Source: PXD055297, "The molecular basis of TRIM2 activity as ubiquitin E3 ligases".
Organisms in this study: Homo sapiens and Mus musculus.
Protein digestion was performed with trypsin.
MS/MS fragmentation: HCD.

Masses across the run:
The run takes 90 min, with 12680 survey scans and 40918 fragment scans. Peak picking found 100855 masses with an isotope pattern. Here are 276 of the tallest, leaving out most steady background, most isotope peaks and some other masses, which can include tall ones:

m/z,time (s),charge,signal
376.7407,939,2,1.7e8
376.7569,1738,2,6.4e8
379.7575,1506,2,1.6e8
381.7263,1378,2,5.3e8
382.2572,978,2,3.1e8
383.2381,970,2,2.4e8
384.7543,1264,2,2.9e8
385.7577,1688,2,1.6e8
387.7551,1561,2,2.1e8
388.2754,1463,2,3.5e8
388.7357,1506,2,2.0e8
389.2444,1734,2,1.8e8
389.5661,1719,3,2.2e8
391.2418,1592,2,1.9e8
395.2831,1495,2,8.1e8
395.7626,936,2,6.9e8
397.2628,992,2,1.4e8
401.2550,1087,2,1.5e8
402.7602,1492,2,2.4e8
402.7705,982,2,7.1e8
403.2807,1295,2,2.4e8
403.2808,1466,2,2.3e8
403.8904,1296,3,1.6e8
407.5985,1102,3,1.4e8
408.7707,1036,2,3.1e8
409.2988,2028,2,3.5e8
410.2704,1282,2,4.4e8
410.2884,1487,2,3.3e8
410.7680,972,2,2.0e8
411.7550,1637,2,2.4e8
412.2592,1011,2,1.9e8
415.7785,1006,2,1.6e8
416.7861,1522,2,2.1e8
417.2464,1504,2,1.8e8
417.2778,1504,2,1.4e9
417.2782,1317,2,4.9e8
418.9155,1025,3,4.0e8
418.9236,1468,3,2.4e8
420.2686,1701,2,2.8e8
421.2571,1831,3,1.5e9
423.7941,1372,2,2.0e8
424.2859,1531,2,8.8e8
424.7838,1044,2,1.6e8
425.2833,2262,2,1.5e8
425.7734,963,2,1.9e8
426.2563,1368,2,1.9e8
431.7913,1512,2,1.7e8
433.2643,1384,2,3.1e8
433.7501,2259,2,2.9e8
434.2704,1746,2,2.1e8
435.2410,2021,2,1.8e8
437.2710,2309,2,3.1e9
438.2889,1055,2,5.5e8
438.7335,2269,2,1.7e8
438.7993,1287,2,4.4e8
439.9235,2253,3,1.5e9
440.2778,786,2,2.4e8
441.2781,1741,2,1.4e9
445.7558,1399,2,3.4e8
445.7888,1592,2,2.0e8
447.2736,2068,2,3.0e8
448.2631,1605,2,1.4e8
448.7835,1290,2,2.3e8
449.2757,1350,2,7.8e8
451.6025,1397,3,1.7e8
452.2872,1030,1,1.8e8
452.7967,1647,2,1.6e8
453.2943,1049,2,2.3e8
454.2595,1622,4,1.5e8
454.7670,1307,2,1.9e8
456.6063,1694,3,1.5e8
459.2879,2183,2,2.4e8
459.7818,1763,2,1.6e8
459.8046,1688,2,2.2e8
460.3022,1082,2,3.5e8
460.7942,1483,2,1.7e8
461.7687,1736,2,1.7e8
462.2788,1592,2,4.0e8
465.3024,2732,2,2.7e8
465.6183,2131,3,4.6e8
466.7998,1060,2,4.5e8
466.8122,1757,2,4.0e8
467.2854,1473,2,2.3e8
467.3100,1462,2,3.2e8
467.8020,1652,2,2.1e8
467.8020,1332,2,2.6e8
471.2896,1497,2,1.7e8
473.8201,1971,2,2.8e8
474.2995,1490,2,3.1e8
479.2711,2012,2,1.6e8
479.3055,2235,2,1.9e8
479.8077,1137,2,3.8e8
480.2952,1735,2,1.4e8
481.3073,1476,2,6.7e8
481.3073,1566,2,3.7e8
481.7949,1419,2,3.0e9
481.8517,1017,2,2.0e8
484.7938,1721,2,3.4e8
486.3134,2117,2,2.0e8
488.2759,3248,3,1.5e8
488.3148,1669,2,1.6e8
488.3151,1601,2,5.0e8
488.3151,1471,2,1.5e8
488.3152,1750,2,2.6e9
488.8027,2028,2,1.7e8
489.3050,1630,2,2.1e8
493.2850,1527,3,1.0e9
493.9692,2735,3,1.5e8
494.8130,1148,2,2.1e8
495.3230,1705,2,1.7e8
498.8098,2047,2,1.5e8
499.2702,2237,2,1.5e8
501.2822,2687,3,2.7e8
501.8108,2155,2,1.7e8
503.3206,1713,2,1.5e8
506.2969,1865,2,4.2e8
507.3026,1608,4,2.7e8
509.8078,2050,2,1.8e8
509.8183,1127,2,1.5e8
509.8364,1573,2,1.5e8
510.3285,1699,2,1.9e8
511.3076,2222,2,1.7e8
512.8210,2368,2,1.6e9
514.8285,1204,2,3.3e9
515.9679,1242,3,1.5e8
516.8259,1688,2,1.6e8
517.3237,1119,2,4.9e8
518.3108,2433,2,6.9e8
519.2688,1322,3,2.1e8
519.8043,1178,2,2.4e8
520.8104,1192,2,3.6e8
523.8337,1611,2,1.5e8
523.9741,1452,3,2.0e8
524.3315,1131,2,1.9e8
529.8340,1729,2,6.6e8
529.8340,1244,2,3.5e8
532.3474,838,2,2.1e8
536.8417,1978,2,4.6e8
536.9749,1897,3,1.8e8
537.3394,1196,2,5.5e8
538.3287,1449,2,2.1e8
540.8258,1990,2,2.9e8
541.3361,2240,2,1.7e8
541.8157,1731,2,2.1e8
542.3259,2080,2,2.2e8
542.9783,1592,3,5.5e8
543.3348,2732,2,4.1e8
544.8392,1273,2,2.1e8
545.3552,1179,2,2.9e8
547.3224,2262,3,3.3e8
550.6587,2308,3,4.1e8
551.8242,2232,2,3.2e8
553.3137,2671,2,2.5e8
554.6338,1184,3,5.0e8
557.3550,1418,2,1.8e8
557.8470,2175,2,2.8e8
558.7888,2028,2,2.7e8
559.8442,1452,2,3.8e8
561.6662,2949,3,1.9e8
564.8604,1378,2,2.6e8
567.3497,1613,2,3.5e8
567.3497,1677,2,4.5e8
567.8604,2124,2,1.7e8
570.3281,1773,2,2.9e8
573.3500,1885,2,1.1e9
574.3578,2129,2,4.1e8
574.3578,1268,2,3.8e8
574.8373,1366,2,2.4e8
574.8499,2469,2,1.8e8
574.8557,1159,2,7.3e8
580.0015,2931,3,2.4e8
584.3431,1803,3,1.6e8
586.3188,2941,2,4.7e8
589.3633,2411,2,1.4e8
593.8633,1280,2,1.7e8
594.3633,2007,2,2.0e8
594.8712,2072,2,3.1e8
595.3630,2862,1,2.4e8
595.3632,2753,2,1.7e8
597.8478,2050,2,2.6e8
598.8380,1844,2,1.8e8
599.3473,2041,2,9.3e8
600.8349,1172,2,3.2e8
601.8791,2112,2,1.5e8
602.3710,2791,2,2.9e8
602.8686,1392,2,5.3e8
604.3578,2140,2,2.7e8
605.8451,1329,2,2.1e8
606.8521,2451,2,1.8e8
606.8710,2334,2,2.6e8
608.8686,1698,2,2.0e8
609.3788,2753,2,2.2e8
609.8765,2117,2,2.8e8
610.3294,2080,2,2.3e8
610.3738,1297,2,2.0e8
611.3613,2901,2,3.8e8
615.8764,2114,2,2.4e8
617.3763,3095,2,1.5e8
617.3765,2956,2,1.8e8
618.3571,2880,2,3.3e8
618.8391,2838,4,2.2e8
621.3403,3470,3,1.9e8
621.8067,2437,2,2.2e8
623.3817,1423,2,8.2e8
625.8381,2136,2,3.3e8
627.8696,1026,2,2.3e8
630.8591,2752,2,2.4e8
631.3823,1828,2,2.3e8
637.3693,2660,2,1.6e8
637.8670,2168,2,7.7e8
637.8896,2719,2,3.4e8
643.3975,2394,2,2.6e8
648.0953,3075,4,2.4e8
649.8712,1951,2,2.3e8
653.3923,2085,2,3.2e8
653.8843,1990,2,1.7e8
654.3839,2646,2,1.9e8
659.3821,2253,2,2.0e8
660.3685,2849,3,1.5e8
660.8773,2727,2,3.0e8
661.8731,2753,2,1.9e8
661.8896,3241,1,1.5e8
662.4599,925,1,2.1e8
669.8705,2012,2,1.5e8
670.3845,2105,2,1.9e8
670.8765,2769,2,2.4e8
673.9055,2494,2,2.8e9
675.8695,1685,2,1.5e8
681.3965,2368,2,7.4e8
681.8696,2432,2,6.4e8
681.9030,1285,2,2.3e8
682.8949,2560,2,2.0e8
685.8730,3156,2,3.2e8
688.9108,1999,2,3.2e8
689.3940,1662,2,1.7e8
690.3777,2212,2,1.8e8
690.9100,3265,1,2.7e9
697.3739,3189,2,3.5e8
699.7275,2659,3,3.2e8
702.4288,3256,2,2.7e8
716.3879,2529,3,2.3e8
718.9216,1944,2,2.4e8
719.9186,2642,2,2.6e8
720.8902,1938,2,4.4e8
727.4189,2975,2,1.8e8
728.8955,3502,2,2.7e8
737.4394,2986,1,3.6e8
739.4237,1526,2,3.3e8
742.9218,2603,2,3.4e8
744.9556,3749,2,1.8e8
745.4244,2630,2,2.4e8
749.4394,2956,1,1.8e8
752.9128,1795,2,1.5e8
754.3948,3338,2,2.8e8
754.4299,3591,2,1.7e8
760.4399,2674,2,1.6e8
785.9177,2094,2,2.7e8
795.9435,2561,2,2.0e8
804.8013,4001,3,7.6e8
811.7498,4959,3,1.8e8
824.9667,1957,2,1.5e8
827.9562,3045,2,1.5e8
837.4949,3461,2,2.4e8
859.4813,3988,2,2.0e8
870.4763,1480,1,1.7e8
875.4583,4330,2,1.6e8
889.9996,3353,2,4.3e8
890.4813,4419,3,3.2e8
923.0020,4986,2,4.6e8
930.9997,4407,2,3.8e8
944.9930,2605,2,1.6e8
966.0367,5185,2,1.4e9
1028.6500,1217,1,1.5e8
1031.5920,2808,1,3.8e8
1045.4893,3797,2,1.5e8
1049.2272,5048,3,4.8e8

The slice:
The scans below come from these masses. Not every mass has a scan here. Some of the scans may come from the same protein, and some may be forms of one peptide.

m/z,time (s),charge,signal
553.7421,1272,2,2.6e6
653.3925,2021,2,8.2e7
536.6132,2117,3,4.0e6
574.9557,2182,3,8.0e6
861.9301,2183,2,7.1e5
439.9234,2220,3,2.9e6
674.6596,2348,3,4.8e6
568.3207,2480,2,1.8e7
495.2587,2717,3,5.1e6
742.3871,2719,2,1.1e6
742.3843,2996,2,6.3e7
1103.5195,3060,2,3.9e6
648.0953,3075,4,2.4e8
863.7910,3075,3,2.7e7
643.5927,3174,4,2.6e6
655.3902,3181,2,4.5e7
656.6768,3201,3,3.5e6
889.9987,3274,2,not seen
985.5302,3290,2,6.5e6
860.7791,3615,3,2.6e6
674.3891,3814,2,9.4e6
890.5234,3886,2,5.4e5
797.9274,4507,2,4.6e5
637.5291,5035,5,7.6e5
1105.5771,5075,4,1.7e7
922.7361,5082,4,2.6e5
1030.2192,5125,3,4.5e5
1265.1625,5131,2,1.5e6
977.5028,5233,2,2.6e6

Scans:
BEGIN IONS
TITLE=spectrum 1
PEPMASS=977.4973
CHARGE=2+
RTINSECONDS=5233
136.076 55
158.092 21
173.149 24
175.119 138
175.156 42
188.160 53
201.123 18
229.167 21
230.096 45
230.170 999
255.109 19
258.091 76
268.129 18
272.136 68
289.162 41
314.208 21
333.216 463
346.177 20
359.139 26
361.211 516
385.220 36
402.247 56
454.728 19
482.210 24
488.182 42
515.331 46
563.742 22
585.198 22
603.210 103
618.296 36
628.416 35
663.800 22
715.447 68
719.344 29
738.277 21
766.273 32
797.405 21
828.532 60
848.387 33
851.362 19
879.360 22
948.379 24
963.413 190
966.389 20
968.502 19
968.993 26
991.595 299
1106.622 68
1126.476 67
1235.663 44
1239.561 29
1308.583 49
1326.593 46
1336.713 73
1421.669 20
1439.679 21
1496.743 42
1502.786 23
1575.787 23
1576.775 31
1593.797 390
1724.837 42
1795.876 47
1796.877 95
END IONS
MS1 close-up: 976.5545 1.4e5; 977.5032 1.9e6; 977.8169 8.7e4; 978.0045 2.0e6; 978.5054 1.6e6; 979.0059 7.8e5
Call: [+229.1629]-MPC[+57.0215]TEDYLSLILNR
Match probability: 0.90
Source protein: Albumin (ALB, P02769, Bos taurus), a common contaminant
Peak labels: 136.08: immonium Y | 158.09: y1-NH3 | 175.12: y1 | 201.12: internal-LS | 230.10: internal-PC[+57.0215]-CO | 230.17: tag ion | 258.09: internal-PC[+57.0215] | 272.14: y2-NH3 | 289.16: y2 | 314.21: internal-LSL | 333.22: a1 | 359.14: internal-PC[+57.0215]T | 361.21: b1 | 385.22: y3-NH3 | 402.25: y3 | 488.18: internal-PC[+57.0215]TE | 515.33: y4 | 603.21: internal-PC[+57.0215]TED | 618.30: b3 | 628.42: y5 | 715.45: y6 | 719.34: b4 | 766.27: internal-PC[+57.0215]TEDY | 797.41: y13²⁺ | 828.53: y7 | 848.39: b5 | 963.41: b6 | 968.50: precursor-H2O²⁺ | 968.99: precursor-NH3²⁺ | 991.60: y8 | 1106.62: y9 | 1126.48: b7 | 1235.66: y10 | 1239.56: b8 | 1308.58: b9-H2O | 1326.59: b9 | 1336.71: y11 | 1421.67: b10-H2O | 1439.68: b10 | 1496.74: y12 | 1575.79: y13-H2O | 1576.78: y13-NH3 | 1593.80: y13

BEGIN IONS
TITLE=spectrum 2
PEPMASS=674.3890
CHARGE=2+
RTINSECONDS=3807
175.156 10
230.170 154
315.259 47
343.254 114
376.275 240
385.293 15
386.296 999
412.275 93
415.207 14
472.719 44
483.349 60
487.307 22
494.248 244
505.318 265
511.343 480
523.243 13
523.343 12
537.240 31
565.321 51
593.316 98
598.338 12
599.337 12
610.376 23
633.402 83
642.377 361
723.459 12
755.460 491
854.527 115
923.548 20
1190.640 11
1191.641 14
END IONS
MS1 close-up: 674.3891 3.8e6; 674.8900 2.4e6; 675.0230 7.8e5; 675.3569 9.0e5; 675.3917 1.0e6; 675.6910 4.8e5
Call: [+229.1629]-LC[+47.9847]VLHEK[+229.1629]
Match probability: 0.90
Source protein: Albumin (ALB, P02769, Bos taurus), a common contaminant
Peak labels: 230.17: tag ion | 315.26: a1 | 343.25: b1 | 376.28: y1 | 487.31: y2-H2O | 494.25: b2 | 505.32: y2 | 565.32: a3 | 593.32: b3 | 642.38: y3 | 755.46: y4 | 854.53: y5

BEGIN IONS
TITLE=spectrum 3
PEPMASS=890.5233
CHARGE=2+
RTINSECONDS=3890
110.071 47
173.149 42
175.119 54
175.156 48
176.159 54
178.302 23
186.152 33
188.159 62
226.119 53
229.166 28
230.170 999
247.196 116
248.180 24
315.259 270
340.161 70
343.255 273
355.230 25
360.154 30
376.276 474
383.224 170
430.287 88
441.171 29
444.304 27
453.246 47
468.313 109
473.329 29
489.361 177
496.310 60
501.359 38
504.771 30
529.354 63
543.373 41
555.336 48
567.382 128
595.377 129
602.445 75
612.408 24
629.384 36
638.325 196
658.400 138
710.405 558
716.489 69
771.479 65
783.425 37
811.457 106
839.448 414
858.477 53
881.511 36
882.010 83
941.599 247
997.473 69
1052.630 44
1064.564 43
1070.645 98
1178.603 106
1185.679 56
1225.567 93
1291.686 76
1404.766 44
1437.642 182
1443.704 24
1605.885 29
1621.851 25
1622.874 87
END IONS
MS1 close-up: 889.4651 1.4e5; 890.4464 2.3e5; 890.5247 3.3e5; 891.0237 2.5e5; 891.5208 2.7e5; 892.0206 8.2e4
Call: [+229.1629]-H[+15.9949]LVDEPQNLIK[+229.1629]
Match probability: 0.90
Source protein: Albumin (ALB, P02769, Bos taurus), a common contaminant
Peak labels: 110.07: immonium H | 226.12: internal-PQ | 230.17: tag ion | 340.16: internal-PQN | 355.23: a1 | 376.28: y1 | 383.22: b1 | 453.25: internal-PQNL | 468.31: a2 | 489.36: y2 | 496.31: b2 | 567.38: a3 | 595.38: b3 | 602.45: y3 | 710.41: b4 | 716.49: y4 | 811.46: a5 | 839.45: b5 | 881.51: precursor-H2O²⁺ | 882.01: precursor-NH3²⁺ | 941.60: y6 | 1052.63: y7-H2O | 1064.56: b7 | 1070.65: y7 | 1178.60: b8 | 1185.68: y8 | 1291.69: b9 | 1404.77: b10

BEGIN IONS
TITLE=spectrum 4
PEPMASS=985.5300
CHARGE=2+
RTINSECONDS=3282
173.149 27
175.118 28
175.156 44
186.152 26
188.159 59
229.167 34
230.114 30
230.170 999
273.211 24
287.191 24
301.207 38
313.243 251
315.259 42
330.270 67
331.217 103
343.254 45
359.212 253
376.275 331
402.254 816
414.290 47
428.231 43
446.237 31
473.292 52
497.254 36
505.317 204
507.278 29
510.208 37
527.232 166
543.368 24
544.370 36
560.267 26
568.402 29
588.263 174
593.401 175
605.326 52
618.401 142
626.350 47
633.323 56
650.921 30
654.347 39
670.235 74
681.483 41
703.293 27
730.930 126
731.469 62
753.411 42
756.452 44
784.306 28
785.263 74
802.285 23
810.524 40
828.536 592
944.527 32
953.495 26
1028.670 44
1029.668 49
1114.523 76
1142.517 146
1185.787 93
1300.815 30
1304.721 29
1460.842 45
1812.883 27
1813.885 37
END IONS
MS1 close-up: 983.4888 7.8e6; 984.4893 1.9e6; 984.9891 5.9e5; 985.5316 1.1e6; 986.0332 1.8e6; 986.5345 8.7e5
Call: [+229.1629]-EC[+47.9847]C[+57.0215]DK[+229.1629]PLLEK[+229.1629]
Match probability: 0.90
Source protein: Albumin (ALB, P02769, Bos taurus), a common contaminant
Peak labels: 230.17: tag ion | 331.22: a1 | 359.21: b1 | 376.28: y1 | 505.32: y2 | 510.21: b2 | 568.40: internal-K[+229.1629]PL | 593.40: y6²⁺ | 618.40: y3 | 633.32: internal-C[+57.0215]DK[+229.1629] | 670.24: b3 | 681.48: internal-K[+229.1629]PLL | 730.93: y8²⁺ | 785.26: b4 | 810.52: y5-H2O | 828.54: y5 | 1114.52: a5 | 1142.52: b5 | 1185.79: y6 | 1300.82: y7 | 1460.84: y8

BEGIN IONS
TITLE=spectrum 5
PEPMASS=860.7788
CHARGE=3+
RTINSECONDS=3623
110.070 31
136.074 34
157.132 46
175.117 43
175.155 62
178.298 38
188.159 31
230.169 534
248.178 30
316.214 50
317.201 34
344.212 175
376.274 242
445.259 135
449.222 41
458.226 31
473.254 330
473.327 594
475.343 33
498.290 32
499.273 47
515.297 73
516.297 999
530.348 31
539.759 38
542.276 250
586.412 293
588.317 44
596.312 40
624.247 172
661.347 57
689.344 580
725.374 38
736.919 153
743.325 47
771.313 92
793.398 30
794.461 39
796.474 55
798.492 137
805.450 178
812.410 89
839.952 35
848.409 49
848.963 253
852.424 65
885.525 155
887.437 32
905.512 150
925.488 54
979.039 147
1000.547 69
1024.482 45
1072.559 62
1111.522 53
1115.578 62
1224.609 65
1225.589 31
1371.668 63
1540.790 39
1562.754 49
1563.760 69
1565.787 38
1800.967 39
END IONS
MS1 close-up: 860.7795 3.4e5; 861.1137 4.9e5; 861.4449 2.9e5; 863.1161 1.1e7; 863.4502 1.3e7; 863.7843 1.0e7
Call: [+229.1629]-NEC[+47.9847]FLSHK[+229.1629]DDSPDLPK[+229.1629]
Match probability: 0.90
Source protein: Albumin (ALB, P02769, Bos taurus), a common contaminant
Peak labels: 110.07: immonium H | 230.17: tag ion | 316.21: a1 | 344.21: b1 | 376.27: y1 | 445.26: a2 | 473.25: b2 | 473.33: y2 | 586.41: y3 | 588.32: internal-K[+229.1629]DD | 624.25: b3 | 725.37: internal-HK[+229.1629]DD | 736.92: y9²⁺ | 743.33: a4 | 771.31: b4 | 798.49: y5 | 805.45: y10²⁺ | 839.95: y11-H2O²⁺ | 848.41: b10²⁺ | 848.96: y11²⁺ | 885.53: y6 | 905.51: y12²⁺ | 979.04: y13²⁺ | 1000.55: y7 | 1115.58: y8 | 1562.75: b9-H2O | 1563.76: b9-NH3

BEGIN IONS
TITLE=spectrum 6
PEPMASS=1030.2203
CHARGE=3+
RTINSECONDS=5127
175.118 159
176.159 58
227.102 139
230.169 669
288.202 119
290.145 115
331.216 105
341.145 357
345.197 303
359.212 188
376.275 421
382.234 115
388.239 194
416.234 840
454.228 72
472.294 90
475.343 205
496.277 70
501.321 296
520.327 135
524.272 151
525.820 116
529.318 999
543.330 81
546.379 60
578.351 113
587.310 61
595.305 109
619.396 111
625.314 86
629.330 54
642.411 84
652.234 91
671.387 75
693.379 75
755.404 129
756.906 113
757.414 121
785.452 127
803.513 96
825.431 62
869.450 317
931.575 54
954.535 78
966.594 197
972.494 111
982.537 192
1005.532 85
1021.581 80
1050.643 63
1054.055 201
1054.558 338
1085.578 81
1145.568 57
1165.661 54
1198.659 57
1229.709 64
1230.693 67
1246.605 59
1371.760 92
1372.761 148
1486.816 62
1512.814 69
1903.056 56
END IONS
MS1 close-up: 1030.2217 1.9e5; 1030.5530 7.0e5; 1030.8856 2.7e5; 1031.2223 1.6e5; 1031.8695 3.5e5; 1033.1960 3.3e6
Call: [+229.1629]-DAIPENLPPLTADFAEDK[+229.1629]DVCK[+229.1629]
Match probability: 0.95
Source protein: Albumin (ALB, P02769, Bos taurus), a common contaminant
Peak labels: 227.10: internal-PE | 230.17: tag ion | 341.15: internal-PEN | 345.20: b1 | 376.28: y1 | 388.24: a2 | 416.23: b2 | 454.23: internal-IPEN | 501.32: a3 | 525.82: y5²⁺ | 529.32: b3 | 578.35: y3 | 595.31: internal-PPLTAD | 693.38: y4 | 755.40: b5 | 756.91: y9²⁺ | 757.41: y9²⁺ isotope | 869.45: b6 | 982.54: b7 | 1005.53: y14²⁺ | 1050.64: y5 | 1054.06: y15²⁺ | 1054.56: y15²⁺ isotope | 1165.66: y6 | 1372.76: b11-H2O | 1512.81: y9

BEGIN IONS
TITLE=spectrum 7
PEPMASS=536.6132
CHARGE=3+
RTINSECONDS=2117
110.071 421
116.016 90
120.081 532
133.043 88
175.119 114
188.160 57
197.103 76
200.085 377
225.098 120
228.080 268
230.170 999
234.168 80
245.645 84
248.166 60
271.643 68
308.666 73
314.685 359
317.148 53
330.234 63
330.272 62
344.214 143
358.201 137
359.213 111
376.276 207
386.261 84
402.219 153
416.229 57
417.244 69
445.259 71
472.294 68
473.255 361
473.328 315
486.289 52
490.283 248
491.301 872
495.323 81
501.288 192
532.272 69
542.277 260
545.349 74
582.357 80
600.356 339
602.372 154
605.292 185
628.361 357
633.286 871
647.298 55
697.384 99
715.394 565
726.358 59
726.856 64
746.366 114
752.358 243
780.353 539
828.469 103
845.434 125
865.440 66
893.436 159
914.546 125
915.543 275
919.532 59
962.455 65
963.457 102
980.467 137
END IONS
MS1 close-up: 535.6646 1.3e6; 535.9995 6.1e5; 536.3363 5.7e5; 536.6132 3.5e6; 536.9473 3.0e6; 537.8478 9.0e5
Call: [+229.1629]-NEC[+57.0215]FLSHK[+229.1629]D
Match probability: 0.99
Source protein: Albumin (ALB, P02769, Bos taurus), a common contaminant
Peak labels: 110.07: immonium H | 120.08: immonium F | 133.04: immonium C(cam) | 197.10: internal-SH-CO | 225.10: internal-SH | 230.17: tag ion | 314.69: y3²⁺ | 344.21: b1 | 358.20: y4²⁺ | 445.26: a2 | 473.26: b2 | 491.30: y2 | 495.32: internal-HK[+229.1629] | 582.36: internal-SHK[+229.1629] | 605.29: a3 | 628.36: y3 | 633.29: b3 | 697.38: y4-H2O | 715.39: y4 | 752.36: a4 | 780.35: b4 | 828.47: y5 | 865.44: a5 | 893.44: b5 | 962.46: b6-H2O | 980.47: b6

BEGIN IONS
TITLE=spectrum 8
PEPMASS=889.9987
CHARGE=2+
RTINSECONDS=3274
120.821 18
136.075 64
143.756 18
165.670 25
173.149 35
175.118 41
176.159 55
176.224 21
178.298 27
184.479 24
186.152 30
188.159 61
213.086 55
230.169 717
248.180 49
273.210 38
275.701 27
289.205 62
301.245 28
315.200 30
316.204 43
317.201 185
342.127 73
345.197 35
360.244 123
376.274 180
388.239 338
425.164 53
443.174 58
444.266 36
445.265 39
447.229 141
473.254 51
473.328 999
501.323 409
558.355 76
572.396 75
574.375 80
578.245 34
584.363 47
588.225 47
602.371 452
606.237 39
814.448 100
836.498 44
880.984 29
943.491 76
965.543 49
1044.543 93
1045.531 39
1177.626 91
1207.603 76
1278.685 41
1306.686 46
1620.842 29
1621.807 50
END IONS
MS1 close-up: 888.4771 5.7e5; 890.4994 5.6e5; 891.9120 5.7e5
Call: [+229.1629]-SALTPDETYVPK[+229.1629]
Match probability: 0.99
Source protein: Albumin (ALB, P02769, Bos taurus), a common contaminant
Peak labels: 136.08: immonium Y | 213.09: internal-PD | 230.17: tag ion | 289.21: a1 | 317.20: b1 | 342.13: internal-PDE | 360.24: a2 | 376.27: y1 | 388.24: b2 | 443.17: internal-TPDE | 473.33: y2 | 501.32: b3 | 572.40: y3 | 574.38: a4 | 584.36: b4-H2O | 602.37: b4 | 606.24: internal-PDETY | 814.45: b6 | 943.49: b7 | 965.54: y6 | 1044.54: b8 | 1177.63: y8 | 1207.60: b9 | 1278.69: y9

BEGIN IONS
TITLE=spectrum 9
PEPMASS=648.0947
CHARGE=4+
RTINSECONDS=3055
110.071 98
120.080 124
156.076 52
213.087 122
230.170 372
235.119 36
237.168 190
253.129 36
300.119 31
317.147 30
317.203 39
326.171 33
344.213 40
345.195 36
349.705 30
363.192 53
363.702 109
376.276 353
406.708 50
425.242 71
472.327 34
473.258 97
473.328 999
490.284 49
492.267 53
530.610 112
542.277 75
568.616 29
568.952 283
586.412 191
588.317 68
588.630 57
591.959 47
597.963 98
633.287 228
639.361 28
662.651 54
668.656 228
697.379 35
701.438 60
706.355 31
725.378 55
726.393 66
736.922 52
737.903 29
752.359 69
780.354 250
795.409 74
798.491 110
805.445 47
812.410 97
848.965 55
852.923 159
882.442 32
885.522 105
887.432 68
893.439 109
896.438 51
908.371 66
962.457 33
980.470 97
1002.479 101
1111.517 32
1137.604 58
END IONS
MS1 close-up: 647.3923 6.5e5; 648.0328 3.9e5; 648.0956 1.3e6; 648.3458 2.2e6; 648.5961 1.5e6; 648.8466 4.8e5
Relative to scan 5, this peptide measures about 9.04 Da heavier. Shared peaks include scan 5's y1, y2, y3, y5, y6, y9²⁺, y10²⁺ and y11²⁺. Moved by the same mass, divided by the ion's charge: that scan's b3 to 633.29, b4 to 780.35, b10²⁺ to 852.92.
Call: [+229.1629]-NEC[+57.0215]FLSHK[+229.1629]DDSPDLPK[+229.1629]
Match probability: 0.99
Source protein: Albumin (ALB, P02769, Bos taurus), a common contaminant
Peak labels: 110.07: immonium H | 120.08: immonium F | 213.09: internal-PD | 230.17: tag ion | 237.17: y2²⁺ | 300.12: internal-DSP | 326.17: internal-PDL | 344.21: b1 | 376.28: y1 | 473.26: b2 | 473.33: y2 | 492.27: b8³⁺ | 530.61: b9³⁺ | 568.95: b10³⁺ | 586.41: y3 | 588.32: internal-K[+229.1629]DD | 597.96: b11³⁺ | 633.29: b3 | 668.66: b13³⁺ | 697.38: internal-SHK[+229.1629]D | 701.44: y4 | 706.36: b14³⁺ | 725.38: internal-HK[+229.1629]DD | 736.92: y9²⁺ | 737.90: b8²⁺ | 752.36: a4 | 780.35: b4 | 795.41: b9²⁺ | 798.49: y5 | 805.45: y10²⁺ | 848.97: y11²⁺ | 852.92: b10²⁺ | 885.52: y6 | 887.43: b11-H2O²⁺ | 893.44: b5 | 896.44: b11²⁺ | 962.46: b6-H2O | 980.47: b6 | 1002.48: b13²⁺

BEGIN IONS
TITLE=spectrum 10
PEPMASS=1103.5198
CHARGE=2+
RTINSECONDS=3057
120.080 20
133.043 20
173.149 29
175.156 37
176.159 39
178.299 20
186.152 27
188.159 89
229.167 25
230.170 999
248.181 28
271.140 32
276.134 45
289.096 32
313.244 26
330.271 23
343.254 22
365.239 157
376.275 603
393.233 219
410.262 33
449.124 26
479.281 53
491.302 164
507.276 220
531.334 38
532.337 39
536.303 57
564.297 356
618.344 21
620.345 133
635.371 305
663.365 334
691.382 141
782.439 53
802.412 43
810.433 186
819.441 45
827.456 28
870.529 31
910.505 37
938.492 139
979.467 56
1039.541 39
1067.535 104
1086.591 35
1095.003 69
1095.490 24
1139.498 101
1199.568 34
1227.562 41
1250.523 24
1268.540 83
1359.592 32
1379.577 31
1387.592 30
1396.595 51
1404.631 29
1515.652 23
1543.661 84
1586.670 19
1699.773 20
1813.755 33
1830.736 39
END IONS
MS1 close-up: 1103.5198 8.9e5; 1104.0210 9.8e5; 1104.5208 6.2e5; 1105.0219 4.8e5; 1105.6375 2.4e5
Call: [+229.1629]-YNGVFQEC[+57.0215]C[+57.0215]QAEDK[+229.1629]
Match probability: 0.99
Source protein: Albumin (ALB, P02769, Bos taurus), a common contaminant
Peak labels: 120.08: immonium F | 133.04: immonium C(cam) | 230.17: tag ion | 271.14: internal-NGV | 276.13: internal-FQ | 289.10: internal-C[+57.0215]Q | 365.24: a1 | 376.28: y1 | 393.23: b1 | 449.12: internal-C[+57.0215]C[+57.0215]Q | 479.28: a2 | 491.30: y2 | 507.28: b2 | 536.30: a3 | 564.30: b3 | 620.35: y3 | 635.37: a4 | 663.37: b4 | 691.38: y4 | 782.44: a5 | 802.41: y5-NH3 | 810.43: b5 | 819.44: y5 | 938.49: b6 | 979.47: y6 | 1039.54: a7 | 1067.54: b7 | 1095.00: precursor-NH3²⁺ | 1139.50: y7 | 1199.57: a8 | 1227.56: b8 | 1250.52: y8-H2O | 1268.54: y8 | 1359.59: a9 | 1379.58: y9-NH3 | 1387.59: b9 | 1396.60: y9 | 1515.65: b10 | 1543.66: y10 | 1699.77: y12

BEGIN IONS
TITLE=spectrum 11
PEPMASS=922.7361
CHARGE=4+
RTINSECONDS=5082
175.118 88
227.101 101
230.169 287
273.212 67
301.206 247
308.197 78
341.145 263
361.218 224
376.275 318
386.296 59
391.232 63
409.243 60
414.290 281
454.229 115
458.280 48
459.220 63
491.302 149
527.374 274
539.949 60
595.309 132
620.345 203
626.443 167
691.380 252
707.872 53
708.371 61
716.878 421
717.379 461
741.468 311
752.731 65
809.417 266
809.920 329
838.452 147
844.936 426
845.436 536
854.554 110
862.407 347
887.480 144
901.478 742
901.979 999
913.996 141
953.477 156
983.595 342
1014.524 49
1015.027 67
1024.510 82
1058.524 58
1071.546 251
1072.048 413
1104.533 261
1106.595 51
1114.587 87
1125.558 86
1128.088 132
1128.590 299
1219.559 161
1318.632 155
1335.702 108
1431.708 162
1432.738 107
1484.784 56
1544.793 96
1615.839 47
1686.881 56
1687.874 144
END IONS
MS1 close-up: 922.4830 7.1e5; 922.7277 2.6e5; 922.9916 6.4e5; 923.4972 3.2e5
Call: [+229.1629]-SHC[+47.9847]IAEVEK[+229.1629]DAIPENLPPLTADFAEDK[+229.1629]
Match probability: 0.80
Source protein: Albumin (ALB, P02769, Bos taurus), a common contaminant, if the peptide is right
Peak labels: 230.17: tag ion | 308.20: internal-LPP | 341.15: internal-PEN | 376.28: y1 | 409.24: internal-PPLT | 454.23: internal-IPEN | 491.30: y2 | 595.31: internal-PPLTAD | 620.35: y3 | 691.38: y4 | 707.87: y11-H2O²⁺ | 708.37: y11-NH3²⁺ | 716.88: y11²⁺ | 717.38: y11²⁺ isotope | 752.73: b16³⁺ | 809.42: y25⁴⁺ | 809.92: b10²⁺ | 838.45: y5 | 845.44: b11²⁺ | 901.98: b12²⁺ | 953.48: y6 | 1015.03: b14²⁺ | 1024.51: y7 | 1072.05: b15²⁺ | 1125.56: y8 | 1128.59: b16²⁺ | 1335.70: y10 | 1432.74: y11

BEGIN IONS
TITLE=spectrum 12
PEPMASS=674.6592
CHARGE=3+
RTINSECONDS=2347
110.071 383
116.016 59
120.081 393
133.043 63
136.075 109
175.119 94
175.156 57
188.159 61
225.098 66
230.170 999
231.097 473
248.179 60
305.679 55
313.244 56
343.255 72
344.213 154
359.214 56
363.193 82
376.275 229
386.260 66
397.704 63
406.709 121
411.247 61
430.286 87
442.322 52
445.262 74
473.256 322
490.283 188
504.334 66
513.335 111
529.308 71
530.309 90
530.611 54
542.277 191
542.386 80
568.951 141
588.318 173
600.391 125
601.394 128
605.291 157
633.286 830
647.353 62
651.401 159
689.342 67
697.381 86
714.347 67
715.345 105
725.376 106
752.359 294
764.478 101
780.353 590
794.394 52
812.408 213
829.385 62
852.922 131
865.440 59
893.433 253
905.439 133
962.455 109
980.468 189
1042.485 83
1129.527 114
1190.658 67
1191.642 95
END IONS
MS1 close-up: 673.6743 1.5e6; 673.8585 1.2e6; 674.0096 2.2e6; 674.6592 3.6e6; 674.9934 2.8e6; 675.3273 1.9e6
Against scan 7, the neutral mass is about 414.14 Da heavier. Recurring here: scan 7's b1, b2, b3, b4, b5 and b6. Shifted by that mass: that scan's y2 to 905.44 (y6 here), y4 to 1129.53 (y8 here).
Call: [+229.1629]-NEC[+57.0215]FLSHK[+229.1629]DDSPD
Match probability: 0.99
Source protein: Albumin (ALB, P02769, Bos taurus), a common contaminant
Peak labels: 110.07: immonium H | 120.08: immonium F | 133.04: immonium C(cam) | 225.10: internal-SH | 230.17: tag ion | 231.10: y2 | 344.21: b1 | 445.26: a2 | 473.26: b2 | 588.32: internal-K[+229.1629]DD | 605.29: a3 | 633.29: b3 | 697.38: internal-SHK[+229.1629]D | 725.38: internal-HK[+229.1629]DD | 752.36: a4 | 780.35: b4 | 852.92: b10²⁺ | 865.44: a5 | 893.43: b5 | 905.44: y6 | 962.46: b6-H2O | 980.47: b6 | 1129.53: y8

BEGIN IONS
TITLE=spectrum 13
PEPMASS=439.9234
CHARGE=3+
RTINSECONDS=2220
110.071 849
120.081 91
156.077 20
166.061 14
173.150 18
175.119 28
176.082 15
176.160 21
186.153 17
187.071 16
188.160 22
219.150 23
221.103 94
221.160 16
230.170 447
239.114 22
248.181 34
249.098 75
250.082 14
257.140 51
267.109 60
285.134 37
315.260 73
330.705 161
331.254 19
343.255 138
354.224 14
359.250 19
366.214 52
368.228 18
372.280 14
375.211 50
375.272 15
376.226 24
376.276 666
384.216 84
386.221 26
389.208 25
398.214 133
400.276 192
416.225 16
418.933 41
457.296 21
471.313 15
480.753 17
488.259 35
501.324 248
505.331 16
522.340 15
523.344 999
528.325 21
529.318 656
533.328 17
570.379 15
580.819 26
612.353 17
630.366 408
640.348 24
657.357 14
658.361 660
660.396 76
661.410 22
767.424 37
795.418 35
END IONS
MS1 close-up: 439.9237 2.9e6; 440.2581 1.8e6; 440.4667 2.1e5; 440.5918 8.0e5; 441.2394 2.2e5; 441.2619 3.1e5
Call: [+229.1629]-LGEEHFK[+229.1629]
Match probability: 0.99
Source protein: Albumin (ALB, P02769, Bos taurus), a common contaminant
Peak labels: 110.07: immonium H | 120.08: immonium F | 187.07: internal-GE | 230.17: tag ion | 239.11: internal-EH-CO | 249.10: internal-EH-H2O | 257.14: internal-HF-CO | 267.11: internal-EH | 285.13: internal-HF | 315.26: a1 | 330.71: y3²⁺ | 343.26: b1 | 359.25: y1-NH3 | 372.28: a2 | 376.28: y1 | 386.22: y4-H2O²⁺ | 389.21: b5-H2O²⁺ | 398.21: b5²⁺ | 400.28: b2 | 488.26: y6²⁺ | 501.32: a3 | 505.33: y2-H2O | 523.34: y2 | 529.32: b3 | 630.37: a4 | 640.35: b4-H2O | 658.36: b4 | 767.42: a5 | 795.42: b5

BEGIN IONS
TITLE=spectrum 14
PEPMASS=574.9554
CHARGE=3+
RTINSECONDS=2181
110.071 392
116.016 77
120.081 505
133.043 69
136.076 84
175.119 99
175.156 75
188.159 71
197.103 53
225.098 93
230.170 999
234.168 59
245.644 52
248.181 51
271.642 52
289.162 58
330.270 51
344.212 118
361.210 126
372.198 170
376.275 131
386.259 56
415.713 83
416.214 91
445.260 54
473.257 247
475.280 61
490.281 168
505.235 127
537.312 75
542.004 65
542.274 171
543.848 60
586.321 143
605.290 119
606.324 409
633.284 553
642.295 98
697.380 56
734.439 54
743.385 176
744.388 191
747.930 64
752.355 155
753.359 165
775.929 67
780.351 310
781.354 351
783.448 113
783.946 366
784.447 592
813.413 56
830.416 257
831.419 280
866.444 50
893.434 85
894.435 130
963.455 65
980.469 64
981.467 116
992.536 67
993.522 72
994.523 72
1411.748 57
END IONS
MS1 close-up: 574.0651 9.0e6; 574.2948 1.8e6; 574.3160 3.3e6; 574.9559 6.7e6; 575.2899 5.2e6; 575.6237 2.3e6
Compared with scan 7, this peptide measures about 115.03 Da heavier. Shared peaks include that scan's b1, b2, b3, b4, b5 and b6. Moved by the same mass, divided by the ion's charge: scan 7's y2 to 606.32 (y3 here), y3 to 743.39 (y4 here), y3²⁺ to 372.20 (y4²⁺ here), y4 to 830.42 (y5 here), y4²⁺ to 415.71 (y5²⁺ here).
Call: [+229.1629]-NEC[+57.0215]FLSHK[+229.1629]DD
Match probability: 0.99
Source protein: Albumin (ALB, P02769, Bos taurus), a common contaminant
Peak labels: 110.07: immonium H | 120.08: immonium F | 133.04: immonium C(cam) | 230.17: tag ion | 344.21: b1 | 372.20: y4²⁺ | 415.71: y5²⁺ | 445.26: a2 | 473.26: b2 | 605.29: a3 | 606.32: y3 | 633.28: b3 | 697.38: internal-SHK[+229.1629]D | 743.39: y4 | 752.36: a4 | 780.35: b4 | 830.42: y5 | 893.43: b5 | 980.47: b6

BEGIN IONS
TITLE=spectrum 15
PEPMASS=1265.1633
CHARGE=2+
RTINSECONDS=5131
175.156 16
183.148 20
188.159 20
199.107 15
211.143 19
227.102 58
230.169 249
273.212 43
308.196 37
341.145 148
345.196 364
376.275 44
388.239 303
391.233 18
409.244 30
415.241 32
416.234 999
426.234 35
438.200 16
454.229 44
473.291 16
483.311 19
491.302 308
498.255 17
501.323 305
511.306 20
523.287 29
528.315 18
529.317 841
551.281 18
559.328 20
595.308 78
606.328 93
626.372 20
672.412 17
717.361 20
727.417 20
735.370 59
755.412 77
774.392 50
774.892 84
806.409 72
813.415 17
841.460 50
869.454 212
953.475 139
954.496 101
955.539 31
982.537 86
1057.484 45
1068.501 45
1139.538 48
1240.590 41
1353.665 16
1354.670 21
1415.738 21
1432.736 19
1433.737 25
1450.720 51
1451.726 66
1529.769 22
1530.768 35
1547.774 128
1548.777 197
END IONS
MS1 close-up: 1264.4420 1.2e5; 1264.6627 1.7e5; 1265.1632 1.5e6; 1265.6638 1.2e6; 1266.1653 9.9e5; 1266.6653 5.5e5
Compared with scan 6, this peptide measures about 559.33 Da lighter. The peaks in common include that scan's b1, b2, b3, b5, b6 and b7. Shifted by that mass, divided by the ion's charge: scan 6's y6 to 606.33 (y3 here), y9 to 953.48 (y6 here), y15²⁺ to 774.39 (y12²⁺ here).
Call: [+229.1629]-DAIPENLPPLTADFAEDK[+229.1629]D
Match probability: 0.99
Source protein: Albumin (ALB, P02769, Bos taurus), a common contaminant
Peak labels: 183.15: internal-IP-CO | 199.11: internal-PE-CO | 211.14: internal-IP | 227.10: internal-PE | 230.17: tag ion | 308.20: internal-LPP | 341.15: internal-PEN | 345.20: b1 | 388.24: a2 | 409.24: internal-PPLT | 416.23: b2 | 454.23: internal-IPEN | 473.29: y2-H2O | 491.30: y2 | 498.26: internal-PLTAD | 501.32: a3 | 511.31: b3-H2O | 529.32: b3 | 551.28: internal-PENLP | 595.31: internal-PPLTAD | 606.33: y3 | 626.37: b4 | 717.36: y4-H2O | 727.42: a5 | 735.37: y4 | 755.41: b5 | 774.39: y12²⁺ | 774.89: y12²⁺ isotope | 806.41: y5 | 841.46: a6 | 869.45: b6 | 953.48: y6 | 982.54: b7 | 1068.50: y7 | 1139.54: y8 | 1240.59: y9 | 1353.67: y10 | 1354.67: y10 isotope | 1450.72: y11 | 1451.73: y11 isotope | 1529.77: y12-H2O | 1530.77: y12-H2O isotope | 1547.77: y12 | 1548.78: y12 isotope

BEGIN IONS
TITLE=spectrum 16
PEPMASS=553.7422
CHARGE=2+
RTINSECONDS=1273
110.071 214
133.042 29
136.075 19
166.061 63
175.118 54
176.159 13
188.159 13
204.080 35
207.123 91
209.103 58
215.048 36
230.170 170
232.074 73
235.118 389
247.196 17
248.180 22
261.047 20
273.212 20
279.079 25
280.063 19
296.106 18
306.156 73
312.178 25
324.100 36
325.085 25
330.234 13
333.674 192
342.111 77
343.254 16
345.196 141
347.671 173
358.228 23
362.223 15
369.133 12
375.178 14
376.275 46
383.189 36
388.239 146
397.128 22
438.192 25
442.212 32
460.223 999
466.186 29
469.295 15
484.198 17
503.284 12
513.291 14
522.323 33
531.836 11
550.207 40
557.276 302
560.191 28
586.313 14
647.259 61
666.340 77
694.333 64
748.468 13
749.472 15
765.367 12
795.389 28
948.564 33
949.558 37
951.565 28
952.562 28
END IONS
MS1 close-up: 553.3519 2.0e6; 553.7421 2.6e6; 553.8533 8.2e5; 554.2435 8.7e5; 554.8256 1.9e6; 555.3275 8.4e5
Call: [+229.1629]-DDPHAC[+57.0215]Y
Match probability: 0.85
Source protein: Albumin (ALB, P02769, Bos taurus), a common contaminant
Peak labels: 110.07: immonium H | 133.04: immonium C(cam) | 136.08: immonium Y | 204.08: internal-AC[+57.0215]-CO | 207.12: internal-PH-CO | 209.10: internal-HA | 230.17: tag ion | 232.07: internal-AC[+57.0215] | 235.12: internal-PH | 306.16: internal-PHA | 324.10: y2-H2O | 342.11: y2 | 345.20: b1 | 347.67: b4²⁺ | 369.13: internal-HAC[+57.0215] | 383.19: b5²⁺ | 442.21: b2-H2O | 460.22: b2 | 466.19: internal-PHAC[+57.0215] | 550.21: y4 | 557.28: b3 | 647.26: y5 | 666.34: a4 | 694.33: b4 | 765.37: b5

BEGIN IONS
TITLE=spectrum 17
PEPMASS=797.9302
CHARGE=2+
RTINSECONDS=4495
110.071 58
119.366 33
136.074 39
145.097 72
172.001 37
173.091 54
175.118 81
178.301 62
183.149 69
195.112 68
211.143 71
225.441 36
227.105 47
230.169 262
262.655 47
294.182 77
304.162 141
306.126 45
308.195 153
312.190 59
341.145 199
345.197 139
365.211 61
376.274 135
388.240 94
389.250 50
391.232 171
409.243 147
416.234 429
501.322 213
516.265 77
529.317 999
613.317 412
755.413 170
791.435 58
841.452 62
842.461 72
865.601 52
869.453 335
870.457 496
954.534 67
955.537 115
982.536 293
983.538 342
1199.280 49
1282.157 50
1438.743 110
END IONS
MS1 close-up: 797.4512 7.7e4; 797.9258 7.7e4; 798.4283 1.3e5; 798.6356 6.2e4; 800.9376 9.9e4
Against scan 15, this peptide measures about 934.47 Da lighter. The peaks in common include that scan's b1, b2, b3, b5, b6 and b7. Shifted by that mass: scan 15's y9 to 306.13 (y3 here), y11 to 516.27 (y5 here), y12 to 613.32 (y6 here).
Call: [+229.1629]-DAIPENLPPLTAD
Match probability: 0.99
Source protein: Albumin (ALB, P02769, Bos taurus), a common contaminant
Peak labels: 145.10: internal-TA-CO | 173.09: internal-TA | 183.15: internal-IP-CO | 195.11: internal-PP | 211.14: internal-IP | 230.17: tag ion | 294.18: internal-PLT-H2O | 306.13: y3 | 308.20: internal-LPP | 312.19: internal-PLT | 341.15: internal-PEN | 345.20: b1 | 388.24: a2 | 409.24: internal-PPLT | 416.23: b2 | 501.32: a3 | 516.27: y5 | 529.32: b3 | 613.32: y6 | 755.41: b5 | 869.45: b6 | 982.54: b7 | 983.54: b7 isotope

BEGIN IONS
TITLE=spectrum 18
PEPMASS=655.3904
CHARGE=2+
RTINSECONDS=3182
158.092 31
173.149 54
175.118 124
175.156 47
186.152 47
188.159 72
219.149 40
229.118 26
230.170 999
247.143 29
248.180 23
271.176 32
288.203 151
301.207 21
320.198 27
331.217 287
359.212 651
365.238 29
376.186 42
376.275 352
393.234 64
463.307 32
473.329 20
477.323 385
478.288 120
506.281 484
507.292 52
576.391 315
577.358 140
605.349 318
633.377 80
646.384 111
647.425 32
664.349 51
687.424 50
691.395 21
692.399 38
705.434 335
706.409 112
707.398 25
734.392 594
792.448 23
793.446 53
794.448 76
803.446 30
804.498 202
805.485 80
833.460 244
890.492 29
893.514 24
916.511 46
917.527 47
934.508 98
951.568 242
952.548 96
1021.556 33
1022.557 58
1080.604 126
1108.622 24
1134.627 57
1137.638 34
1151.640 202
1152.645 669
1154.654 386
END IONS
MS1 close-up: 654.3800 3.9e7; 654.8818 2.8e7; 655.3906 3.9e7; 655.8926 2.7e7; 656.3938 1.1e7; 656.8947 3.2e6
Call: [+229.1629]-EFVEVTK[+229.1629]
Match probability: 0.99
Source protein: Albumin (ALB, P02769, Bos taurus), a common contaminant
Peak labels: 219.15: internal-FV-CO | 229.12: internal-VE | 230.17: tag ion | 247.14: internal-FV | 331.22: a1 | 359.21: b1 | 376.19: internal-FVE | 376.28: y1 | 477.32: y2 | 478.29: a2 | 506.28: b2 | 576.39: y3 | 577.36: a3 | 605.35: b3 | 646.38: precursor-H2O²⁺ | 687.42: y4-H2O | 705.43: y4 | 734.39: b4 | 804.50: y5 | 833.46: b5 | 934.51: b6 | 951.57: y6

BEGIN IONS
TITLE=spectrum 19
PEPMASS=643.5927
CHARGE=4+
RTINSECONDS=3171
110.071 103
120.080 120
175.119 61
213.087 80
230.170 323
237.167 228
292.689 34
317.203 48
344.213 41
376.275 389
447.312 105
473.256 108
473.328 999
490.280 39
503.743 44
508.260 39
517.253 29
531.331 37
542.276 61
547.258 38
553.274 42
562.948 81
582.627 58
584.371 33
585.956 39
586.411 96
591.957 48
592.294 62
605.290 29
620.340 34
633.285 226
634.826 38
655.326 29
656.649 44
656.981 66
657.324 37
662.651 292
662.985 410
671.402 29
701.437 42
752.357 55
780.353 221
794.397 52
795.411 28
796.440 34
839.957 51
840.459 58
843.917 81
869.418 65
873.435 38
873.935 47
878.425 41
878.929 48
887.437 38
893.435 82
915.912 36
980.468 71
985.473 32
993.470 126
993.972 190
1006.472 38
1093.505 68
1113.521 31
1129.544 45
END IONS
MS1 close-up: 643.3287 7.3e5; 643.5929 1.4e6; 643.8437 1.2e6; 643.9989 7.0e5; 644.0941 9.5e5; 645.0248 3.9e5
Against scan 9, the neutral mass is about 18.01 Da lighter. Shared peaks include scan 9's b5, b6, b9²⁺, y1, y2, y2²⁺, y3 and y4. Moved by the same mass, divided by the ion's charge: scan 9's b10²⁺ to 843.92, b10³⁺ to 562.95, b11²⁺ to 887.44, b11³⁺ to 591.96, b13²⁺ to 993.47.
Call: [+229.1629]-NEC[+57.0215]FLSHK[+229.1629]DD[-18.0106]SPDLPK[+229.1629]
Match probability: 0.65
Also possible: [+229.1629]-NEC[+57.0215]FLSHK[+229.1629]DDS[-18.0106]PDLPK[+229.1629] (0.15); [+229.1629]-NEC[+57.0215]FLSHK[+229.1629]D[-18.0106]DSPDLPK[+229.1629] (0.10)
Positional isomers that this scan does not fully resolve.
Source protein: Albumin (ALB, P02769, Bos taurus), a common contaminant
Peak labels, assuming the first: 110.07: immonium H | 120.08: immonium F | 213.09: internal-PD | 230.17: tag ion | 237.17: y2²⁺ | 344.21: b1 | 376.28: y1 | 473.26: b2 | 473.33: y2 | 562.95: b10³⁺ | 586.41: y3 | 591.96: b11³⁺ | 592.29: b11³⁺ isotope | 605.29: a3 | 633.29: b3 | 662.65: b13³⁺ | 662.99: b13³⁺ isotope | 701.44: y4 | 752.36: a4 | 780.35: b4 | 795.41: b9²⁺ | 796.44: y10²⁺ | 839.96: y11²⁺ | 840.46: y11²⁺ isotope | 843.92: b10²⁺ | 878.43: b11-H2O²⁺ | 878.93: b11-H2O²⁺ isotope | 887.44: b11²⁺ | 893.44: b5 | 980.47: b6 | 993.47: b13²⁺ | 993.97: b13²⁺ isotope

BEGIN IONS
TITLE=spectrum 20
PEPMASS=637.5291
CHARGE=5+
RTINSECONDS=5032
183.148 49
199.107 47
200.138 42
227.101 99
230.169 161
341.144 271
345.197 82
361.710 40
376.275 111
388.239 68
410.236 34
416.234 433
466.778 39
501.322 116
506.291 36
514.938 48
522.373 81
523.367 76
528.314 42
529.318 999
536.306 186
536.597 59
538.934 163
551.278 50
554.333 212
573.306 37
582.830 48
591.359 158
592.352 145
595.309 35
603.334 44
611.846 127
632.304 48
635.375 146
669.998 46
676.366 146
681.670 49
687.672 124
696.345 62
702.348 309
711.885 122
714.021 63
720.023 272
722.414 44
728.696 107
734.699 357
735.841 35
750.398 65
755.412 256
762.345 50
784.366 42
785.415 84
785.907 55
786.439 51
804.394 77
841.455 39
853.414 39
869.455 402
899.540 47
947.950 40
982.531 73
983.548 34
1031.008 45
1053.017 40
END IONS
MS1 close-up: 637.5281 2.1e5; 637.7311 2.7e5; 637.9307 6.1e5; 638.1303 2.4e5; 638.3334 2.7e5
Compared with scan 6, this peptide measures about 94.97 Da heavier. The peaks in common include scan 6's b1, b2, b3, b5, b6, b7 and y1. Moved by the same mass, divided by the ion's charge: that scan's y14²⁺ to 1053.02.
Call: [+229.1629]-DAIPENLPPLTADFAEDK[+229.1629]DVC[+57.0215]K[+229.1629] and a calcium ion in place of two protons (+37.947 Da), position not fixed by the fragments
Match probability: 0.90
Source protein: Albumin (ALB, P02769, Bos taurus), a common contaminant
Peak labels: 199.11: internal-PE-CO | 227.10: internal-PE | 230.17: tag ion | 341.14: internal-PEN | 345.20: b1 | 376.28: y1 | 388.24: a2 | 416.23: b2 | 501.32: a3 | 529.32: b3 | 536.31: y2 | 551.28: internal-PENLP | 554.33: y5²⁺ | 603.33: y6-NH3²⁺ | 611.85: y6²⁺ | 632.30: y12³⁺ | 635.38: y3 | 670.00: y13³⁺ | 676.37: y7²⁺ | 702.35: y14³⁺ | 711.89: y8²⁺ | 734.70: y15³⁺ | 750.40: y4 | 755.41: b5 | 785.42: y9²⁺ | 841.46: a6 | 853.41: y18³⁺ | 869.46: b6 | 947.95: y12²⁺ | 982.53: b7 | 1053.02: y14²⁺

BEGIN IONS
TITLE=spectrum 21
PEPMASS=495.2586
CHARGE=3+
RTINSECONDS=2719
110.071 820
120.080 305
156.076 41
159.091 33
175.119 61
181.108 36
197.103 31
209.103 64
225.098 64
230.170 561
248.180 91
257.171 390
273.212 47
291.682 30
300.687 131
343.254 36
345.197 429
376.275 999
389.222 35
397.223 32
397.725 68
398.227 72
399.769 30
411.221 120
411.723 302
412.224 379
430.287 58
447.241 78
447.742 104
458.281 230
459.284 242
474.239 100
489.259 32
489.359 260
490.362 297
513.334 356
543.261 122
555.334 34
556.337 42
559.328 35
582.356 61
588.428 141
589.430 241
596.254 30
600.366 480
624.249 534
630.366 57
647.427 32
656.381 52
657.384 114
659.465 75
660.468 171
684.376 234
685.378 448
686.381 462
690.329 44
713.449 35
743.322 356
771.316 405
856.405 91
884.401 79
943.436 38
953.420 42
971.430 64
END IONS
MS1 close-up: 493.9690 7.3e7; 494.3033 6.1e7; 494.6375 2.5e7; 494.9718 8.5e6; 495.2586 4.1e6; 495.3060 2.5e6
Against scan 5, this peptide measures about 1096.56 Da lighter. The peaks in common include that scan's b3, b4 and y1. Shifted by that mass, divided by the ion's charge: that scan's y10²⁺ to 257.17 (y2²⁺ here), y11²⁺ to 300.69 (y3²⁺ here).
Call: [+229.1629]-NEC[+47.9847]FLSHK[+229.1629]
Match probability: 0.85
Source protein: Albumin (ALB, P02769, Bos taurus), a common contaminant
Peak labels: 110.07: immonium H | 120.08: immonium F | 197.10: internal-SH-CO | 225.10: internal-SH | 230.17: tag ion | 257.17: y2²⁺ | 291.68: y3-H2O²⁺ | 300.69: y3²⁺ | 376.28: y1 | 489.26: precursor-H2O³⁺ | 513.33: y2 | 582.36: y3-H2O | 596.25: a3 | 600.37: y3 | 624.25: b3 | 713.45: y4 | 743.32: a4 | 771.32: b4 | 856.41: a5 | 884.40: b5 | 943.44: a6 | 953.42: b6-H2O | 971.43: b6

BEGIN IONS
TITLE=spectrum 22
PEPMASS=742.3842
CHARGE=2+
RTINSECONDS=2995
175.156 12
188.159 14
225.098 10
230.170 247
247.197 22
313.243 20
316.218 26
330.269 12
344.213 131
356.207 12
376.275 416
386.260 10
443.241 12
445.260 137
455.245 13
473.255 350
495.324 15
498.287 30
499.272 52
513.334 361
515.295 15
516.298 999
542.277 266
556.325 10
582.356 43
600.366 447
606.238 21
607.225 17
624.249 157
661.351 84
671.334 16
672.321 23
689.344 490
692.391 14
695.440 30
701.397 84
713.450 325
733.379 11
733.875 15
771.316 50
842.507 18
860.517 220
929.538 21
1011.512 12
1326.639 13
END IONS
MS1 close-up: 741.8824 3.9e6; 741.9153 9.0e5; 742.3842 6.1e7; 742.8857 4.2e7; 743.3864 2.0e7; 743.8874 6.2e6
The same neutral mass as scan 21, in a different charge state, but 5 min later. Shared peaks include scan 21's b3, b4, y1, y2, y3 and y4.
Call: [+229.1629]-NEC[+47.9847]FLSHK[+229.1629]
Match probability: 0.90
Source protein: Albumin (ALB, P02769, Bos taurus), a common contaminant
Peak labels: 225.10: internal-SH | 230.17: tag ion | 316.22: a1 | 344.21: b1 | 376.28: y1 | 445.26: a2 | 455.25: b2-H2O | 473.26: b2 | 495.32: y2-H2O | 513.33: y2 | 582.36: y3-H2O | 600.37: y3 | 606.24: b3-H2O | 607.23: b3-NH3 | 624.25: b3 | 695.44: y4-H2O | 713.45: y4 | 733.38: precursor-H2O²⁺ | 733.88: precursor-NH3²⁺ | 771.32: b4 | 842.51: y5-H2O | 860.52: y5 | 1011.51: y6

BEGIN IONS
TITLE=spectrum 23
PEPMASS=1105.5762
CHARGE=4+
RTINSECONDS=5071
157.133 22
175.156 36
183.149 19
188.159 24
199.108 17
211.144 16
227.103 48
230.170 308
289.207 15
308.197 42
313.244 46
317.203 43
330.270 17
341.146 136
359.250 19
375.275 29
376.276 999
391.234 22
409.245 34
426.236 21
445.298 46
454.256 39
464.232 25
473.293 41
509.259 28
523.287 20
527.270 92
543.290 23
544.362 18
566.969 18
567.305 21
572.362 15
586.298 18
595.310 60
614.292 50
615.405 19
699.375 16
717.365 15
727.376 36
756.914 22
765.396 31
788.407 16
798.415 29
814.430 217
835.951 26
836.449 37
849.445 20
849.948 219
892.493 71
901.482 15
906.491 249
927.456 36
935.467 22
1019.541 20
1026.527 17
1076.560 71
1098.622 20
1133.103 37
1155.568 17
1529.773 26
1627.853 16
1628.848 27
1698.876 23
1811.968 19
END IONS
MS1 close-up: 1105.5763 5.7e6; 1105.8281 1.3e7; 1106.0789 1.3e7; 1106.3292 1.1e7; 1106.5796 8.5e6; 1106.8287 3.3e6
Call: [+229.1629]-SHC[+57.0215]IAEVEK[+229.1629]DAIPENLPPLTADFAEDK[+229.1629]DVC[+47.9847]K[+229.1629]
Match probability: 0.90
Source protein: Albumin (ALB, P02769, Bos taurus), a common contaminant
Peak labels: 183.15: internal-IP-CO | 199.11: internal-PE-CO | 211.14: internal-IP | 227.10: internal-PE | 230.17: tag ion | 289.21: a1 | 308.20: internal-LPP | 317.20: b1 | 341.15: internal-PEN | 359.25: y1-NH3 | 376.28: y1 | 409.25: internal-PPLT | 445.30: internal-K[+229.1629]D-CO | 464.23: b6²⁺ | 473.29: internal-K[+229.1629]D | 509.26: y2-H2O | 527.27: y2 | 543.29: b10³⁺ | 566.97: b11³⁺ | 567.31: b11³⁺ isotope | 572.36: internal-K[+229.1629]DV | 586.30: a3 | 595.31: internal-PPLTAD | 614.29: b3 | 717.37: internal-EDK[+229.1629]D | 727.38: b4 | 756.91: b9²⁺ | 798.42: b5 | 814.43: b10²⁺ | 849.95: b11²⁺ | 906.49: b12²⁺ | 927.46: b6 | 1019.54: b14²⁺ | 1026.53: b7 | 1076.56: b15²⁺ | 1098.62: y5 | 1133.10: b16²⁺ | 1155.57: b8 | 1627.85: b10 | 1628.85: b10 isotope | 1698.88: b11 | 1811.97: b12

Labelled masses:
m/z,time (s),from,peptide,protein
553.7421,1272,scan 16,[+229.1629]-DDPHAC[+57.0215]Y,"ALB of Bos taurus, a contaminant"
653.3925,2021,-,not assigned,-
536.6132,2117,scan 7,[+229.1629]-NEC[+57.0215]FLSHK[+229.1629]D,"ALB of Bos taurus, a contaminant"
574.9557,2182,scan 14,[+229.1629]-NEC[+57.0215]FLSHK[+229.1629]DD,"ALB of Bos taurus, a contaminant"
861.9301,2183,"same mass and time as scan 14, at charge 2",[+229.1629]-NEC[+57.0215]FLSHK[+229.1629]DD,"ALB of Bos taurus, a contaminant"
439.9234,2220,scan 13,[+229.1629]-LGEEHFK[+229.1629],"ALB of Bos taurus, a contaminant"
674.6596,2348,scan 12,[+229.1629]-NEC[+57.0215]FLSHK[+229.1629]DDSPD,"ALB of Bos taurus, a contaminant"
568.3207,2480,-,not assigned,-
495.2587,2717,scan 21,[+229.1629]-NEC[+47.9847]FLSHK[+229.1629],"ALB of Bos taurus, a contaminant"
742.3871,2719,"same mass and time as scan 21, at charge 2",[+229.1629]-NEC[+47.9847]FLSHK[+229.1629],"ALB of Bos taurus, a contaminant"
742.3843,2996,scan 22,[+229.1629]-NEC[+47.9847]FLSHK[+229.1629],"ALB of Bos taurus, a contaminant"
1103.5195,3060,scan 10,[+229.1629]-YNGVFQEC[+57.0215]C[+57.0215]QAEDK[+229.1629],"ALB of Bos taurus, a contaminant"
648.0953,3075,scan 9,[+229.1629]-NEC[+57.0215]FLSHK[+229.1629]DDSPDLPK[+229.1629],"ALB of Bos taurus, a contaminant"
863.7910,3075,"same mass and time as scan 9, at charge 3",[+229.1629]-NEC[+57.0215]FLSHK[+229.1629]DDSPDLPK[+229.1629],"ALB of Bos taurus, a contaminant"
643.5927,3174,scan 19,[+229.1629]-NEC[+57.0215]FLSHK[+229.1629]DD[-18.0106]SPDLPK[+229.1629] (site uncertain),"ALB of Bos taurus, a contaminant"
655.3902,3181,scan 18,[+229.1629]-EFVEVTK[+229.1629],"ALB of Bos taurus, a contaminant"
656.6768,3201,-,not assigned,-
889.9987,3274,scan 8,[+229.1629]-SALTPDETYVPK[+229.1629],"ALB of Bos taurus, a contaminant"
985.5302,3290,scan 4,[+229.1629]-EC[+47.9847]C[+57.0215]DK[+229.1629]PLLEK[+229.1629],"ALB of Bos taurus, a contaminant"
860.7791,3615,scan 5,[+229.1629]-NEC[+47.9847]FLSHK[+229.1629]DDSPDLPK[+229.1629],"ALB of Bos taurus, a contaminant"
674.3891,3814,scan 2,[+229.1629]-LC[+47.9847]VLHEK[+229.1629],"ALB of Bos taurus, a contaminant"
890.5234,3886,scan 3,[+229.1629]-H[+15.9949]LVDEPQNLIK[+229.1629],"ALB of Bos taurus, a contaminant"
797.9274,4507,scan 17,[+229.1629]-DAIPENLPPLTAD,"ALB of Bos taurus, a contaminant"
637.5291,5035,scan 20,"[+229.1629]-DAIPENLPPLTADFAEDK[+229.1629]DVC[+57.0215]K[+229.1629], carrying a calcium ion in place of two protons (+37.947 Da) at an undetermined site","ALB of Bos taurus, a contaminant"
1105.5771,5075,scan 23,[+229.1629]-SHC[+57.0215]IAEVEK[+229.1629]DAIPENLPPLTADFAEDK[+229.1629]DVC[+47.9847]K[+229.1629],"ALB of Bos taurus, a contaminant"
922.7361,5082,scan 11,[+229.1629]-SHC[+47.9847]IAEVEK[+229.1629]DAIPENLPPLTADFAEDK[+229.1629] (uncertain),"ALB of Bos taurus, a contaminant, if the peptide is right"
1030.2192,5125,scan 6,[+229.1629]-DAIPENLPPLTADFAEDK[+229.1629]DVCK[+229.1629],"ALB of Bos taurus, a contaminant"
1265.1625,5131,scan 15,[+229.1629]-DAIPENLPPLTADFAEDK[+229.1629]D,"ALB of Bos taurus, a contaminant"
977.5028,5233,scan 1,[+229.1629]-MPC[+57.0215]TEDYLSLILNR,"ALB of Bos taurus, a contaminant"

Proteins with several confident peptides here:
- Scans 1, 2, 3, 4, 5, 6, 7, 8, 9, 10, 12, 13, 14, 15, 16, 17, 18, 19, 20, 21, 22 and 23: 18 peptides of Albumin (ALB, P02769, Bos taurus), a common contaminant. These scans cover residues 38-44, 123-138, 184-197, 250-256, 300-340, 387-393, 402-412, 469-489 and 512-523 of its 607 residues. Scan 11 may belong here too.